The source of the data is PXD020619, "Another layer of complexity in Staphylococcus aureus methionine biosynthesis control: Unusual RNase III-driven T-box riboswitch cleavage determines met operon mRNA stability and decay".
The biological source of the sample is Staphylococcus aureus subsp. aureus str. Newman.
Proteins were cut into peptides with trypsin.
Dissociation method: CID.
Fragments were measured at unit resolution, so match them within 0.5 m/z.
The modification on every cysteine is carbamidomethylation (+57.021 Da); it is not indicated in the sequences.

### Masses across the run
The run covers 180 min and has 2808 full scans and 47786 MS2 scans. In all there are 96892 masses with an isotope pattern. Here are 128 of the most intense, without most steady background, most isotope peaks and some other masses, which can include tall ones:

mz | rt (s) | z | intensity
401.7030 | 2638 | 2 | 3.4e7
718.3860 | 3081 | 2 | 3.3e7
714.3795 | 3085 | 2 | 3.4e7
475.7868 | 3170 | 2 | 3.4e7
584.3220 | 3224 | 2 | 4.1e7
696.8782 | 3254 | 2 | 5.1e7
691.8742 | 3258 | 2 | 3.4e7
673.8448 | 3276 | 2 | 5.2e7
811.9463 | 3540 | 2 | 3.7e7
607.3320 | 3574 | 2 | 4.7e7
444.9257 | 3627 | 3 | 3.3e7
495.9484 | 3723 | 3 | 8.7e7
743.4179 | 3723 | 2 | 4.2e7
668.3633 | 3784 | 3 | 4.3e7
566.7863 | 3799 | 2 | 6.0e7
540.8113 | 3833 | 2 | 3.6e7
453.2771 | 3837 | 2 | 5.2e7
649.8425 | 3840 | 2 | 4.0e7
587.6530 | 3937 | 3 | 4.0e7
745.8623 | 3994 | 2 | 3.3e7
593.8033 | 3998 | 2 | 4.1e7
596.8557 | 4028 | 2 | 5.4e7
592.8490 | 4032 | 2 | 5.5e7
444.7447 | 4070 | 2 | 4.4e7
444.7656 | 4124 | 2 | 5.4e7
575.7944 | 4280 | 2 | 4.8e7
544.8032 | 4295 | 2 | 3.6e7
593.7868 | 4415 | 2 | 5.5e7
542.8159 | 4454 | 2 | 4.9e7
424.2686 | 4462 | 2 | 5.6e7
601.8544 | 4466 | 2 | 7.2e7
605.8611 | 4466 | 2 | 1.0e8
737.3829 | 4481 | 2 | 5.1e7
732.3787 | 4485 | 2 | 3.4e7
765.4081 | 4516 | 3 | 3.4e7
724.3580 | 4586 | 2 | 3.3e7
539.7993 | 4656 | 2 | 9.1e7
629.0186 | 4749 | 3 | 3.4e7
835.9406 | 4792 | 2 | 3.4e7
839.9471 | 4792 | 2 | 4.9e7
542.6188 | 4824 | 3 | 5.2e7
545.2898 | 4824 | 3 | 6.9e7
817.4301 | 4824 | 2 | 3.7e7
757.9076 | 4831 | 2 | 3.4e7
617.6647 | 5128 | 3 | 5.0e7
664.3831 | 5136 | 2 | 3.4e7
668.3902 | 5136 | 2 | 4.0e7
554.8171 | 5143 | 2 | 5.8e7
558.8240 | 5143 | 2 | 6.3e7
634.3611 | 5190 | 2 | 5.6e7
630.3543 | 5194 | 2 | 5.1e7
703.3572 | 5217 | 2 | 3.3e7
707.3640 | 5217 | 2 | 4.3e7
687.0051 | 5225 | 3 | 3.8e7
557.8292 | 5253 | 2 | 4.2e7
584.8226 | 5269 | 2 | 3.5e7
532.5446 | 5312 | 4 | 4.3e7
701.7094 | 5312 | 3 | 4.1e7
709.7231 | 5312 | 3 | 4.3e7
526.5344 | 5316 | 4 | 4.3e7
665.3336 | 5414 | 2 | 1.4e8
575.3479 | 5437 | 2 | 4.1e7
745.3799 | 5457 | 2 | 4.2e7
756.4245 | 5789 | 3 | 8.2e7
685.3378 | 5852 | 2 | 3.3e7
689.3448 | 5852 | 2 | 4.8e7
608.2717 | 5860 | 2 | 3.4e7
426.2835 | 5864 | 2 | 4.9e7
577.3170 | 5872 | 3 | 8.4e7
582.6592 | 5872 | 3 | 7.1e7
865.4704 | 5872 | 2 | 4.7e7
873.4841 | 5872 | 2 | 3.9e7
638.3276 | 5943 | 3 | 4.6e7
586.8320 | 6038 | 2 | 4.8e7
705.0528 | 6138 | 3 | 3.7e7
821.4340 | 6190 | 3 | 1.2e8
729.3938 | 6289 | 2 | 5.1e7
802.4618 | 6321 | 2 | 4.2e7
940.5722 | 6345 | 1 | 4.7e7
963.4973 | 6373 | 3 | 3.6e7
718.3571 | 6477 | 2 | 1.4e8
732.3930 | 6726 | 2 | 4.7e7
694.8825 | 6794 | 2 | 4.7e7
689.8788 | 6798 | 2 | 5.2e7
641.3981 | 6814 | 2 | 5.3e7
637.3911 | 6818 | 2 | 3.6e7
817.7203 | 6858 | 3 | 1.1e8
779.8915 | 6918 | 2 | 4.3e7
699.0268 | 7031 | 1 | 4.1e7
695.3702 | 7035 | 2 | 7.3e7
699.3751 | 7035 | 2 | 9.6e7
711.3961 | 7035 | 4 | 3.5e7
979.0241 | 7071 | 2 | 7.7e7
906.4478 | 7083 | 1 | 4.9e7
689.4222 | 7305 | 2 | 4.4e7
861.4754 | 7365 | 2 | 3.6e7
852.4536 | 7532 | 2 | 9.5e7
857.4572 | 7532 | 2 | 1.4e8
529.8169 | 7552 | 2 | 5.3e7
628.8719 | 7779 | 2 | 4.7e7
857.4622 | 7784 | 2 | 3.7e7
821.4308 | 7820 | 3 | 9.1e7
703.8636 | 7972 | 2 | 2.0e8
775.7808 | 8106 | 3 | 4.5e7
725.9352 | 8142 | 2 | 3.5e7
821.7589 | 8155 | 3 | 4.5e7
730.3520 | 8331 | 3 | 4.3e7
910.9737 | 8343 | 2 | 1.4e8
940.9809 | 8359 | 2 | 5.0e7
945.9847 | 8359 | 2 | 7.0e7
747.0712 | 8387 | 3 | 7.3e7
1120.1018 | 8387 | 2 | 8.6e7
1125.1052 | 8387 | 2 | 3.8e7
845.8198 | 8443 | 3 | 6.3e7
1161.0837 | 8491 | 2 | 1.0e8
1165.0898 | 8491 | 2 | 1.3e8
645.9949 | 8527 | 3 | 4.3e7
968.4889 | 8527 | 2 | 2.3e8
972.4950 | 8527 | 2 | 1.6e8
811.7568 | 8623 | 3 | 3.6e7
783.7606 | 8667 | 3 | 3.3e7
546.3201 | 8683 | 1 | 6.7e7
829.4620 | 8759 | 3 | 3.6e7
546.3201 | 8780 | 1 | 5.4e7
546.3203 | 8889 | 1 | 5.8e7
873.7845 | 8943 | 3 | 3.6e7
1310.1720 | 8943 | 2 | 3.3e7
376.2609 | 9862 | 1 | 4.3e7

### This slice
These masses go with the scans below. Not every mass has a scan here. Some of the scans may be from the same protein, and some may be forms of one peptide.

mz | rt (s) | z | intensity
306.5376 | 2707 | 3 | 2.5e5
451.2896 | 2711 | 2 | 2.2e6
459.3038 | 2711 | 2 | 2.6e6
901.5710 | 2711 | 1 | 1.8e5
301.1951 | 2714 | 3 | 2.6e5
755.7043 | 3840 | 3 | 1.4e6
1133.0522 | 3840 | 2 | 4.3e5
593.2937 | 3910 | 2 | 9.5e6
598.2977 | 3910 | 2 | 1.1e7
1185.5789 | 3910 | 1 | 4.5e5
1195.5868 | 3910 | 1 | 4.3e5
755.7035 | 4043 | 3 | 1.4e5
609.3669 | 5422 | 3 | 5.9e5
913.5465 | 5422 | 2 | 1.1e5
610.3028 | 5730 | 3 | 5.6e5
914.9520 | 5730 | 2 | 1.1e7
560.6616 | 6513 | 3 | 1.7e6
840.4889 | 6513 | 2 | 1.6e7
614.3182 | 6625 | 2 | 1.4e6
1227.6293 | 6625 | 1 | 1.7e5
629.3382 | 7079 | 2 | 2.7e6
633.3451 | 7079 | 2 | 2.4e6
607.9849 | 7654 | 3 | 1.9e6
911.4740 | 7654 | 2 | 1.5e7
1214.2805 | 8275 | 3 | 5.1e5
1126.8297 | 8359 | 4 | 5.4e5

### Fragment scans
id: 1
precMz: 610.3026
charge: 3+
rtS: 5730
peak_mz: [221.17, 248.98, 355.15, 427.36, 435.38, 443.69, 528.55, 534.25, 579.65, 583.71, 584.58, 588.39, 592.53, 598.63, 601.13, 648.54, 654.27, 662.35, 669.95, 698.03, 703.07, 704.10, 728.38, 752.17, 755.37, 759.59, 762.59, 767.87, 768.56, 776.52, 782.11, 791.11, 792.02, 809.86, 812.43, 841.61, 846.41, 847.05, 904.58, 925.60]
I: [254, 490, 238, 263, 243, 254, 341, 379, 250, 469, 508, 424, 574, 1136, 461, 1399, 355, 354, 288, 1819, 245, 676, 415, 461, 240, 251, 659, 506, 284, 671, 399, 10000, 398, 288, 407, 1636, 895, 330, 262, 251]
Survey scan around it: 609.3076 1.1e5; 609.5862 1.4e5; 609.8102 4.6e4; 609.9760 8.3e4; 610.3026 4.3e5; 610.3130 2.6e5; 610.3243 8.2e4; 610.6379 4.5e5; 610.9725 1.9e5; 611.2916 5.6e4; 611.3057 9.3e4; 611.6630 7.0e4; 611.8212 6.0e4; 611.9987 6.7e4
Peptide candidates:
  LYDVYTGIQNGTLEDK: 0.90
Annotated peaks:
662.35 y6+
669.95 y12++
755.37 b6+
776.52 y7+
812.43 b7+
841.61 b15++
904.58 y8+
925.60 b8+

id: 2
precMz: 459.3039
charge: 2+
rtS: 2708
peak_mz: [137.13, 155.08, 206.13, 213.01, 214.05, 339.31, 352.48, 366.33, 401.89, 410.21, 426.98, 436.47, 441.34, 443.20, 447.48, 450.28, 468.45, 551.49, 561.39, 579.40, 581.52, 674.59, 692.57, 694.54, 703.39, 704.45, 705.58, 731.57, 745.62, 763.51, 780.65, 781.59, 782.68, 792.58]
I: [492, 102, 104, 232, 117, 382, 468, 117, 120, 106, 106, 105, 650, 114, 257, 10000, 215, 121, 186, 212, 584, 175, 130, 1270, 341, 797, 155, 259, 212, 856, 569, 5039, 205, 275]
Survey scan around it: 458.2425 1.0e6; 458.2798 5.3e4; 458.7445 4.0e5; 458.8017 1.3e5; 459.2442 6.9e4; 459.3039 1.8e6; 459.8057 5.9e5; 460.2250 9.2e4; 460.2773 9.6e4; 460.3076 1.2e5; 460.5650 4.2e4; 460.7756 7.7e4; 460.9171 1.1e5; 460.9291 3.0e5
Peptide candidates:
  K(+8.01)SIIELAK(+8.01): 0.99
Annotated peaks:
137.13 y1-H2O+
339.31 y3+
450.28 precursor-H2O++
468.45 y4+
561.39 b5-H2O+
579.40 b5+
581.52 y5+
694.54 y6+
745.62 b7-H2O+
763.51 b7+
781.59 y7+
782.68 y7+ 13C

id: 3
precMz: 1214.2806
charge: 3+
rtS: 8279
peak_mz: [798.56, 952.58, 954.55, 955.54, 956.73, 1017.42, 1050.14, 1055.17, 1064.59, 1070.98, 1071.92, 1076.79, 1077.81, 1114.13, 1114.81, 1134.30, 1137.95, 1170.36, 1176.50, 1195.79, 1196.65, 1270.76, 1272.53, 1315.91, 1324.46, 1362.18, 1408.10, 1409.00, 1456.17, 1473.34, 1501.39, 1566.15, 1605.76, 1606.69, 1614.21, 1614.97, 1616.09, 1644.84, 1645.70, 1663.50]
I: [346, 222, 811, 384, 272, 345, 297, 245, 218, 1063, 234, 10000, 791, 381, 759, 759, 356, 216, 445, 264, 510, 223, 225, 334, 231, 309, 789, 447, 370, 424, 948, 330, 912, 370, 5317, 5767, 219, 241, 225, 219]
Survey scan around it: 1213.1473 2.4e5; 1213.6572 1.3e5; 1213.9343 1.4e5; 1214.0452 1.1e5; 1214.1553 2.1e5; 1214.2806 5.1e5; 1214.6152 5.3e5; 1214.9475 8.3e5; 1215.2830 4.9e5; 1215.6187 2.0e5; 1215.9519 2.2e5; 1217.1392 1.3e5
Peptide candidates:
  DWIPEGEGQSLYIR(+10.01)PFVFATEGALGVGASHQYK(+8.01): 0.60
Annotated peaks:
798.56 y7+
954.55 y9+
955.54 y9+ 13C
1195.79 y12+
1605.76 y30-NH3++
1614.21 y30++

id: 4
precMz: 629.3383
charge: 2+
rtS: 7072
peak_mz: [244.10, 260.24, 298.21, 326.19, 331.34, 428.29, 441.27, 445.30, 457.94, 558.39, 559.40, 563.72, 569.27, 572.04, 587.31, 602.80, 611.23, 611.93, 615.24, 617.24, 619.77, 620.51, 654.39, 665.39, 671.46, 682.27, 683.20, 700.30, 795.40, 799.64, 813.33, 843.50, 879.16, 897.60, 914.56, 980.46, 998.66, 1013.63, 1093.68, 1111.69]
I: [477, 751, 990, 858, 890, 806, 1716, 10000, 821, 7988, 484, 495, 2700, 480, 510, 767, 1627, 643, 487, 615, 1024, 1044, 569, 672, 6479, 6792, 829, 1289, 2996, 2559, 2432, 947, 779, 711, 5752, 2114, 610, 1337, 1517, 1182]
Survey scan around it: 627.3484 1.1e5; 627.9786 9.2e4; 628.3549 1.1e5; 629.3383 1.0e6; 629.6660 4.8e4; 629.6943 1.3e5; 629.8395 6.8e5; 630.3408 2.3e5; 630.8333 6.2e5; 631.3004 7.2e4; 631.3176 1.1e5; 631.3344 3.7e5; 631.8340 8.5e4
Peptide candidates:
  EDVDQLINALK: 0.99
Annotated peaks:
260.24 y2+
326.19 b3-H2O+
331.34 y3+
428.29 y4-NH3+
441.27 b4-H2O+
445.30 y4+
457.94 y8++
558.39 y5+
559.40 y5+ 13C
569.27 b5-H2O+
587.31 b5+
620.51 precursor-H2O++
654.39 y6-NH3+
671.46 y6+
682.27 b6-H2O+
683.20 b6-H2O+ 13C
700.30 b6+
795.40 b7-H2O+
799.64 y7+
813.33 b7+
897.60 y8-NH3+
914.56 y8+
980.46 b9-H2O+
998.66 b9+
1013.63 y9+
1093.68 b10-H2O+
1111.69 b10+

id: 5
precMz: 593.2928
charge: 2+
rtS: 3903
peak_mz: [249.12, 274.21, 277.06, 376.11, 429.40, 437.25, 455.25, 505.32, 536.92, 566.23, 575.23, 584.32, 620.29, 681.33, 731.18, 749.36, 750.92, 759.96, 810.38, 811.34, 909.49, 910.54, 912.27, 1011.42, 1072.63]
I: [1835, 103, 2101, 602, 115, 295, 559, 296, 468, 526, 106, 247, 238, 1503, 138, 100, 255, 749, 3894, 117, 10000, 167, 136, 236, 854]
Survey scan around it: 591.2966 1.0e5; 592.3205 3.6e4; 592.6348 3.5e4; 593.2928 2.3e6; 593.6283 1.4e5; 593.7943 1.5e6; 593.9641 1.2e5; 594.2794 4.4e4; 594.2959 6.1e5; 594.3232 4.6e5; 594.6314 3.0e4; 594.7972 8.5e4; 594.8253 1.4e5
Peptide candidates:
  IYVEDEYVR: 0.99
Annotated peaks:
249.12 a2+
274.21 y2+
277.06 b2+
376.11 b3+
437.25 y3+
455.25 y7++
505.32 b4+
536.92 y8++
566.23 y4+
584.32 precursor-H2O++
620.29 b5+
681.33 y5+
749.36 b6+
810.38 y6+
811.34 y6+ 13C
909.49 y7+
910.54 y7+ 13C
1011.42 b8+
1072.63 y8+

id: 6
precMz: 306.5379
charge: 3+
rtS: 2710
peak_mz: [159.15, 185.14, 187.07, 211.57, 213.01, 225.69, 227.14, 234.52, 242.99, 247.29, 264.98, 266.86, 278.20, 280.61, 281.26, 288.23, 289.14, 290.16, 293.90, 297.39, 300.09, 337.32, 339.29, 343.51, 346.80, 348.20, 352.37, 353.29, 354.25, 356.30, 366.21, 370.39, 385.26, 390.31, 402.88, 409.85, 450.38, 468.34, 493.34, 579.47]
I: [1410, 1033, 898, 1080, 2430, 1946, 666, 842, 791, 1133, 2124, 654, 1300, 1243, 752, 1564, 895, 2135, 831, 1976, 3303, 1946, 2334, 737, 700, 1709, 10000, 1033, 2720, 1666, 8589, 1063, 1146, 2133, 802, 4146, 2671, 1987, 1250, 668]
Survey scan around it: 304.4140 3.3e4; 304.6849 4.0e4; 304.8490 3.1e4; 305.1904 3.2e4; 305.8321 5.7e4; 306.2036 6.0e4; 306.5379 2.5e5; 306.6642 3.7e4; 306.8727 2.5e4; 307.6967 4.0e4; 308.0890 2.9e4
Same neutral mass as scan 2, in a different charge state and at about the same time. Shared peaks include scan 2's b5+, y3+ and y4+.
Peptide candidates:
  K(+8.01)SIIELAK(+8.01): 0.90
Annotated peaks:
225.69 b4++ or y4-H2O++
281.26 b5-H2O++
290.16 b5++
337.32 b3+
339.29 y3+
346.80 b6++
450.38 b4+
468.34 y4+
579.47 b5+

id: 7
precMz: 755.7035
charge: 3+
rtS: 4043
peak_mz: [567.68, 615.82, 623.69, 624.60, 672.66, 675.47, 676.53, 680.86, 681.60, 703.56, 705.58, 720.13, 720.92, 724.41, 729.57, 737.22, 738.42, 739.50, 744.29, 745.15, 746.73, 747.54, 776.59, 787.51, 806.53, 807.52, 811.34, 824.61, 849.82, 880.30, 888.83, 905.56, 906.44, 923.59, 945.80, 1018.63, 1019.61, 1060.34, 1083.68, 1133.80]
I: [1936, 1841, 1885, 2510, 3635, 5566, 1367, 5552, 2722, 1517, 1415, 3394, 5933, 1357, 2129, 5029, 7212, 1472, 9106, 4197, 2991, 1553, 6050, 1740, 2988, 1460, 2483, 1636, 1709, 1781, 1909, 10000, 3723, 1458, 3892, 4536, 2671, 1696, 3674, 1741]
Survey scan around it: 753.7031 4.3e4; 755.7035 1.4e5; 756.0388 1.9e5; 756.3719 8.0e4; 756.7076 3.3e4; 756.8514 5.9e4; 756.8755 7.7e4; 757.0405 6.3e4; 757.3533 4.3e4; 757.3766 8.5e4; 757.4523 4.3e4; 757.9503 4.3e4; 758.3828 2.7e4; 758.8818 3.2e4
Peptide candidates:
  YEDREIVINNNETGEITQK: 0.99
Annotated peaks:
567.68 y10++
624.60 y11++
675.47 y6+
676.53 y6+ 13C
680.86 y12++ or b11++
776.59 y7+
806.53 b6+
807.52 b6+ 13C
824.61 b14++
905.56 y8+ or b7+
945.80 b16++
1018.63 b8+
1060.34 b18++

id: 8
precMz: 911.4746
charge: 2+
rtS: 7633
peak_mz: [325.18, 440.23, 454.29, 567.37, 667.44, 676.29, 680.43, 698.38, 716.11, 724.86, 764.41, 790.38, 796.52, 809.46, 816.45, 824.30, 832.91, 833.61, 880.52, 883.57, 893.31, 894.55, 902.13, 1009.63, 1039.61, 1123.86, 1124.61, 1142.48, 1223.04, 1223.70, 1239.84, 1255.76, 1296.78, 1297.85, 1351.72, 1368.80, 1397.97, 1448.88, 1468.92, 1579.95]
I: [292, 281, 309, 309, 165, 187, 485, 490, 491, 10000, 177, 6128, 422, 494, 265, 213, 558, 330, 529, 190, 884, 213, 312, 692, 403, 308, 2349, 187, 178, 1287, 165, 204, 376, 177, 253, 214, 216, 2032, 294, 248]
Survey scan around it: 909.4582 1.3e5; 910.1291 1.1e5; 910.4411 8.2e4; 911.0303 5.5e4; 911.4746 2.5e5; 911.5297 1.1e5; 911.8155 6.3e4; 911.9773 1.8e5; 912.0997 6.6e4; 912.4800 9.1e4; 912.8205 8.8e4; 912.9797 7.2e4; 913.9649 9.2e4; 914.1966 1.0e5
Peptide candidates:
  LEMPQVDEAELLEGLK(+8.01): 0.99
Annotated peaks:
325.18 y3+
454.29 y4+
567.37 y5+
698.38 b6+
724.86 y13++
790.38 y14++
809.46 y7+
880.52 y8+
1009.63 y9+
1124.61 y10+
1142.48 b10+
1223.70 y11+
1255.76 b11+
1368.80 b12+
1448.88 y13+
1579.95 y14+

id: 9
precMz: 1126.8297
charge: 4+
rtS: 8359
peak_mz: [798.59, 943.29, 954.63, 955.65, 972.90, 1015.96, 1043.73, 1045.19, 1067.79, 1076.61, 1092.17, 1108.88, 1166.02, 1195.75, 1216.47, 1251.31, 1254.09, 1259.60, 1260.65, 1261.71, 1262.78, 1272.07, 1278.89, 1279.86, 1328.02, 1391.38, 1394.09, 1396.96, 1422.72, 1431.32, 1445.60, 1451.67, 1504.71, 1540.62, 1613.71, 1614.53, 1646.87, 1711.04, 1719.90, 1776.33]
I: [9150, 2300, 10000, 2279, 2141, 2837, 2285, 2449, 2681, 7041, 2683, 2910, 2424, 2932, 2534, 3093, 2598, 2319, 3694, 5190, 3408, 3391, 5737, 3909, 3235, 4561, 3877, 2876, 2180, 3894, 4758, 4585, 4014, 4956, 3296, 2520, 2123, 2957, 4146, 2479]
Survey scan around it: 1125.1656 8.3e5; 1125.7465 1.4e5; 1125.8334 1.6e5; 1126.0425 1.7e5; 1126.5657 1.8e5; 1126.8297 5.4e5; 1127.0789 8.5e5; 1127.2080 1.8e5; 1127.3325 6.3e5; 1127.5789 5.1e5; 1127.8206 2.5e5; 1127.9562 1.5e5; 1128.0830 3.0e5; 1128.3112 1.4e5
Peptide candidates:
  QLVDIER(+10.01)DWIPEGEGQSLYIR(+10.01)PFVFATEGALGVGASHQYK(+8.01): 0.45
  QLVDLER(+10.01)DWIPEGEGQSLYIR(+10.01)PFVFATEGALGVGASHQYK(+8.01): 0.45
The I/L forms fit the peaks equally well.
Annotated peaks (first sequence):
798.59 y7+
954.63 y9+
955.65 y9+ 13C
1067.79 y10+
1076.61 y30+++
1195.75 y12+
1259.60 b21++
1272.07 y23++
1278.89 b10+
1279.86 b10+ 13C
1422.72 b24-H2O++ or b24-NH3++
1431.32 b24++
1504.71 b12+ or b25++
1540.62 b26++
1613.71 y30++
1776.33 b31++

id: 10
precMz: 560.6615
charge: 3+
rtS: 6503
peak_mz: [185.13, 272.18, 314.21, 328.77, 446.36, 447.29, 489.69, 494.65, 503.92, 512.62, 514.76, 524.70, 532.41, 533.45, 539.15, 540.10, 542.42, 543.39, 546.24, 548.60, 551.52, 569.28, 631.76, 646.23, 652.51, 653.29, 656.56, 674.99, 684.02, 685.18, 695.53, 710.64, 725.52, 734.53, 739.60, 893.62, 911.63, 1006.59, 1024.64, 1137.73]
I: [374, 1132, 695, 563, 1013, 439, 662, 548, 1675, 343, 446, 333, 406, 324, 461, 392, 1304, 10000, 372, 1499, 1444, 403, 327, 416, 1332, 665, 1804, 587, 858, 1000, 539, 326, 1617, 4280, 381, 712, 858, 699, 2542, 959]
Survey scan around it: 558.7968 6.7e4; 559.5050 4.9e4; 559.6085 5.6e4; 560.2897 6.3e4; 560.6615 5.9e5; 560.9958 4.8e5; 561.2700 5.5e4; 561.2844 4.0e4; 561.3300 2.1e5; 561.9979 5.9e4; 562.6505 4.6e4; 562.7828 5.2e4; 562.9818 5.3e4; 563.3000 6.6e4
Peptide candidates:
  VITPELNGSILPGITR: 0.99
Annotated peaks:
272.18 y5++
314.21 b3+
328.77 y6++
446.36 y4+
503.92 b10-H2O++
543.39 y5+
656.56 y6+
674.99 y13-H2O++
684.02 y13++
725.52 y14-H2O++
734.53 y14++
739.60 a7+
893.62 b9-H2O+
911.63 b9+
1006.59 b10-H2O+
1024.64 b10+
1137.73 b11+

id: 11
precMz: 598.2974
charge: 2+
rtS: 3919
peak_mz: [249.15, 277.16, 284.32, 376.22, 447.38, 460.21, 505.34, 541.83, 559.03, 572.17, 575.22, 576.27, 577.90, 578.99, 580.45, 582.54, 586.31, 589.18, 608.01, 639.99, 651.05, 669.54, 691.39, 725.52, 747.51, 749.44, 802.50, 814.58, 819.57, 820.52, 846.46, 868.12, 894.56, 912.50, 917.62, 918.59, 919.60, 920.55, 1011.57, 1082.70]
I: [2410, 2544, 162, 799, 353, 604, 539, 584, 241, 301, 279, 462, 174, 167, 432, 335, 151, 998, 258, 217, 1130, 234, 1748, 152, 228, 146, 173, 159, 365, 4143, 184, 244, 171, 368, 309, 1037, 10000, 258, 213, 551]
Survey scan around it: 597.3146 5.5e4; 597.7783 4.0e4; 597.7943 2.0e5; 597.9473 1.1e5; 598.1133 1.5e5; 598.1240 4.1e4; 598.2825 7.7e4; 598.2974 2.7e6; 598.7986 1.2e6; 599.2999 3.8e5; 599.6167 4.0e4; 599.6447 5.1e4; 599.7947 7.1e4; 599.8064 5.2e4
Compared with scan 5, the neutral mass is about 10.01 Da heavier. Recurring here: that scan's b2+, b3+, b4+, b6+ and b8+. Moved by the same mass: that scan's y2+ to 284.32, y3+ to 447.38, y4+ to 576.27, y5+ to 691.39, y6+ to 820.52.
Peptide candidates:
  IYVEDEYVR(+10.01): 0.99
Annotated peaks:
249.15 a2+
277.16 b2+
284.32 y2+
376.22 b3+
447.38 y3+
460.21 y7++
505.34 b4+
541.83 y8++
576.27 y4+
589.18 precursor-H2O++
691.39 y5+
749.44 b6+
820.52 y6+
894.56 b7-H2O+
912.50 b7+
919.60 y7+
920.55 y7+ 13C
1011.57 b8+
1082.70 y8+

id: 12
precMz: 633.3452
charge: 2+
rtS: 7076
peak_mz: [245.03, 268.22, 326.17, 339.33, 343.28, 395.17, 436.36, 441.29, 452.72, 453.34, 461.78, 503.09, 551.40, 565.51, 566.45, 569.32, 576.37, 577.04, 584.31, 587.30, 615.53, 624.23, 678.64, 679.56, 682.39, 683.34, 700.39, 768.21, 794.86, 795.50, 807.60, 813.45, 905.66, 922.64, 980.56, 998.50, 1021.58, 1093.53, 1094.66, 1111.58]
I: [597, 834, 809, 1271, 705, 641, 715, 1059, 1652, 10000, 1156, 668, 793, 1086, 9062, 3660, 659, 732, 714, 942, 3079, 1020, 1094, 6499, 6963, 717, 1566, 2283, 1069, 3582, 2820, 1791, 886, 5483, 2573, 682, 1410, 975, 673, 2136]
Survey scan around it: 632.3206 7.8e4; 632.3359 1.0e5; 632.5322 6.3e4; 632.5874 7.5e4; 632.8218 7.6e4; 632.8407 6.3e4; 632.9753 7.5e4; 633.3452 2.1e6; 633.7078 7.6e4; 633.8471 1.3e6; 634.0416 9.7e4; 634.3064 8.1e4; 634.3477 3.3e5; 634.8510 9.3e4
Against scan 4, the neutral mass is about 8.01 Da heavier. Shared peaks include scan 4's b5+, b6+, b7+, b9+ and b10+. Moved by the same mass: scan 4's y2+ to 268.22, y3+ to 339.33, y4+ to 453.34, y5+ to 566.45, y6+ to 679.56.
Peptide candidates:
  EDVDQLINALK(+8.01): 0.99
Annotated peaks:
245.03 b2+
268.22 y2+
326.17 b3-H2O+
339.33 y3+
436.36 y4-NH3+
441.29 b4-H2O+
453.34 y4+
461.78 y8++
566.45 y5+
569.32 b5-H2O+ or y10++
587.30 b5+
624.23 precursor-H2O++
679.56 y6+
682.39 b6-H2O+
700.39 b6+
795.50 b7-H2O+
807.60 y7+
813.45 b7+
905.66 y8-NH3+
922.64 y8+
980.56 b9-H2O+
998.50 b9+
1021.58 y9+
1093.53 b10-H2O+
1111.58 b10+

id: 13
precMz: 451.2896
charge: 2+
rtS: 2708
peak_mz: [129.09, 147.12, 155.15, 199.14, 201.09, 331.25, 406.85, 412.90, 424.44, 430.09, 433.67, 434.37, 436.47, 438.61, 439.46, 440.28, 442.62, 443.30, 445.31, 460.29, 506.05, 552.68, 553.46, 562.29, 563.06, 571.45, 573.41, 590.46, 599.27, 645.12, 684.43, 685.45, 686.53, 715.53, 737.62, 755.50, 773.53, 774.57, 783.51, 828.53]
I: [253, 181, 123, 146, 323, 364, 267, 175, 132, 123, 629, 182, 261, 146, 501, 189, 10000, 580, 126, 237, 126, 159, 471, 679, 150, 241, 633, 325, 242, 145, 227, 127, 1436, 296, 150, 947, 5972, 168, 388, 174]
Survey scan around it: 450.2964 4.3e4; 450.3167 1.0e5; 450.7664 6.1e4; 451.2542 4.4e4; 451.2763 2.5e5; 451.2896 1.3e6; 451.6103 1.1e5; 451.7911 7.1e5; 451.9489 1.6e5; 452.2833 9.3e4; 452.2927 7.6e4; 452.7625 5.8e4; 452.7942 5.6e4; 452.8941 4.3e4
Peptide candidates:
  KSIIELAK: 0.99
Annotated peaks:
129.09 y1-H2O+
147.12 y1+
201.09 y2-NH3+
331.25 y3+
442.62 precursor-H2O++
443.30 y4-NH3+
460.29 y4+
553.46 b5-H2O+
571.45 b5+
573.41 y5+
684.43 b6+
685.45 b6+ 13C
686.53 y6+
755.50 b7+
773.53 y7+
774.57 y7+ 13C

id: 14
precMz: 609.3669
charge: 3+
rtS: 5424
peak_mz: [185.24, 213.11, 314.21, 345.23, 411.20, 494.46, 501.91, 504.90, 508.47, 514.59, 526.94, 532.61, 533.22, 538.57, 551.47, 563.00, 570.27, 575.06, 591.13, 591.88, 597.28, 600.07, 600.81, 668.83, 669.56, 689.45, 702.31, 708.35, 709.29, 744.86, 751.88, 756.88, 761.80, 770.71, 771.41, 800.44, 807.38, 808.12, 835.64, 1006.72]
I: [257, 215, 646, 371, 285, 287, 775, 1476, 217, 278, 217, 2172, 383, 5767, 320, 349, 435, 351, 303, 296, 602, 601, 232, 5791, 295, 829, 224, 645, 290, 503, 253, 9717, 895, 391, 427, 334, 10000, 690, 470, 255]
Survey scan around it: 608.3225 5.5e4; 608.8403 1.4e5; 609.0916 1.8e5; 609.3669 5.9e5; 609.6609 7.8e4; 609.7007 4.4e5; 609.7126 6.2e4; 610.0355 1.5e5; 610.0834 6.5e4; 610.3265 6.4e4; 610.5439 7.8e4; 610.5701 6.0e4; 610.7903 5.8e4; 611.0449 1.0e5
Compared with scan 10, the neutral mass is about 146.12 Da heavier. Shared peaks include that scan's b3+. Moved by the same mass, divided by the ion's charge: scan 10's y5+ to 689.45 (y6+ here), y5++ to 345.23 (y6++ here), y13++ to 756.88 (y14++ here), y14++ to 807.38 (y15++ here).
Peptide candidates:
  VITPELNGSILPGITR(+10.01)K(+8.01): 0.90
Annotated peaks:
185.24 a2+
213.11 b2+
314.21 b3+
345.23 y6++
411.20 b4+
501.91 y9++
532.61 y15-H2O+++
538.57 y15+++
689.45 y6+
708.35 y13++
756.88 y14++
807.38 y15++

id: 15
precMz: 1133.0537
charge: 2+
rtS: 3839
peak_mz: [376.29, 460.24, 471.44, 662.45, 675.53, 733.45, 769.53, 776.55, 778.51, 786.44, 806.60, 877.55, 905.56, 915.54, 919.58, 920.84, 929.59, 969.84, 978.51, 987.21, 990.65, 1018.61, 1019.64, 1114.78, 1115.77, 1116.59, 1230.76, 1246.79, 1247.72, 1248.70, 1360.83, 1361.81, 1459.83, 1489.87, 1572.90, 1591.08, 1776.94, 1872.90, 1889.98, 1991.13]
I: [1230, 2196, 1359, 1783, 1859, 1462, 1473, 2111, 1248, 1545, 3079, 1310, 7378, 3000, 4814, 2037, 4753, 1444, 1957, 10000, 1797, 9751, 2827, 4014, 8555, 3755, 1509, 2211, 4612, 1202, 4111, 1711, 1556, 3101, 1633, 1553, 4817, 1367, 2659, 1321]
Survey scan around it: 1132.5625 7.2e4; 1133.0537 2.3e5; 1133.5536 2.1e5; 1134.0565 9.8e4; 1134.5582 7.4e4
Same neutral mass as scan 7, in a different charge state, but 3 min earlier. Recurring here: that scan's b6+, b8+, y6+ and y7+.
Peptide candidates:
  YEDREIVINNNETGEITQK: 0.99
Annotated peaks:
376.29 y3+
471.44 y4-H2O+
675.53 y6+
776.55 y7+
778.51 a6+
806.60 b6+
877.55 a7+
905.56 y8+ or b7+
920.84 y16-H2O++
929.59 y16++
987.21 y17++
990.65 a8+
1018.61 b8+
1019.64 y9+
1230.76 y11-NH3+
1246.79 b10+
1247.72 y11+
1248.70 y11+ 13C
1360.83 y12+
1361.81 y12+ 13C
1459.83 y13+
1489.87 b12+
1572.90 y14+
1776.94 b15+
1872.90 b16-NH3+
1889.98 b16+
1991.13 b17+

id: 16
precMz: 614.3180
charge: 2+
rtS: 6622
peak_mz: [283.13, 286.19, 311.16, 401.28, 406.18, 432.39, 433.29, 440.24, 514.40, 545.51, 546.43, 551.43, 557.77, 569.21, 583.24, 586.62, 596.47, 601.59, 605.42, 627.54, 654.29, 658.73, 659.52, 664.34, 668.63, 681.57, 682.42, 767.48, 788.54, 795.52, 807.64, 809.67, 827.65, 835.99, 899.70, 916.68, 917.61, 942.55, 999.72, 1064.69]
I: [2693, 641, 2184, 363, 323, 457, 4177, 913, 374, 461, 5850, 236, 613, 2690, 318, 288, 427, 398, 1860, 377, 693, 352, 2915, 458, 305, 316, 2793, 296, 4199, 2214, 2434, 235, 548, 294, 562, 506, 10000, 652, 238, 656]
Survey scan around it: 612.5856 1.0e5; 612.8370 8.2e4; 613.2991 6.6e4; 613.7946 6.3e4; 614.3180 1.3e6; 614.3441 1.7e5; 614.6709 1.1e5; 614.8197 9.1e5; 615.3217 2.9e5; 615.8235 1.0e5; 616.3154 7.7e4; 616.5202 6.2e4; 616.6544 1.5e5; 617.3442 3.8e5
Peptide candidates:
  YFEEIIFTR(+10.01): 0.99
Annotated peaks:
283.13 a2+
286.19 y2+
311.16 b2+
433.29 y3+
440.24 b3+
546.43 y4+
551.43 b4-H2O+
569.21 b4+
605.42 precursor-H2O++
659.52 y5+
664.34 b5-H2O+
682.42 b5+
767.48 a6+
788.54 y6+
795.52 b6+
899.70 y7-H2O+
917.61 y7+
942.55 b7+
1064.69 y8+

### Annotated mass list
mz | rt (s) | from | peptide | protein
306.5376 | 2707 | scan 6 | K(+8.01)SIIELAK(+8.01) | ilvE
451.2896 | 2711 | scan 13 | KSIIELAK | ilvE
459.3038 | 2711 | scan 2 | K(+8.01)SIIELAK(+8.01) | ilvE
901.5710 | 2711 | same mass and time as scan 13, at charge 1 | KSIIELAK | ilvE
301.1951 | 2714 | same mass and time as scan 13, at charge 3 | KSIIELAK | ilvE
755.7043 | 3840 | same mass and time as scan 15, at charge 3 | YEDREIVINNNETGEITQK | ilvE
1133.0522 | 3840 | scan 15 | YEDREIVINNNETGEITQK | ilvE
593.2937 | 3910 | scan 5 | IYVEDEYVR | ilvE
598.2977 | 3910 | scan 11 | IYVEDEYVR(+10.01) | ilvE
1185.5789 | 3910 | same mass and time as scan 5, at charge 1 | IYVEDEYVR | ilvE
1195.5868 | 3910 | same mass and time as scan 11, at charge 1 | IYVEDEYVR(+10.01) | ilvE
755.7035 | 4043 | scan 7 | YEDREIVINNNETGEITQK | ilvE
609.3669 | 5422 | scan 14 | VITPELNGSILPGITR(+10.01)K(+8.01) | ilvE
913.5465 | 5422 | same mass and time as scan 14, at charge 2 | VITPELNGSILPGITR(+10.01)K(+8.01) | ilvE
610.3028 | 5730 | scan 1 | LYDVYTGIQNGTLEDK | ilvE
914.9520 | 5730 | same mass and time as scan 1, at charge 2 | LYDVYTGIQNGTLEDK | ilvE
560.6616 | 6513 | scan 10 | VITPELNGSILPGITR | ilvE
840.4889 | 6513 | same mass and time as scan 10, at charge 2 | VITPELNGSILPGITR | ilvE
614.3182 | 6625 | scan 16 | YFEEIIFTR(+10.01) | csd
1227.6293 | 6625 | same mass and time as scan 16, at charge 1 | YFEEIIFTR(+10.01) | csd
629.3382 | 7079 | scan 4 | EDVDQLINALK | a variant or close relative of csd
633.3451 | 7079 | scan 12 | EDVDQLINALK(+8.01) | a variant or close relative of csd
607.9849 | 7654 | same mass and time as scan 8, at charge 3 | LEMPQVDEAELLEGLK(+8.01) | ilvE
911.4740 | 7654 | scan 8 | LEMPQVDEAELLEGLK(+8.01) | ilvE
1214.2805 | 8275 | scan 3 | DWIPEGEGQSLYIR(+10.01)PFVFATEGALGVGASHQYK(+8.01) (uncertain) | ilvE, if the peptide is right
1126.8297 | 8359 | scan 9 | QLVDIER(+10.01)DWIPEGEGQSLYIR(+10.01)PFVFATEGALGVGASHQYK(+8.01) (I or L uncertain) | ilvE

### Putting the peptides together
- Scans 1, 2, 5, 6, 7, 8, 9, 10, 11, 13, 14 and 15: 8 peptides of Probable branched-chain-amino-acid aminotransferase (ilvE, P63512). These scans cover residues 101-156, 178-186, 246-269 and 314-348 of its 358 residues. Scan 3 may belong here too.
- Scans 4, 12 and 16: 2 peptides of Probable cysteine desulfurase (csd, P63518) or of its close relatives.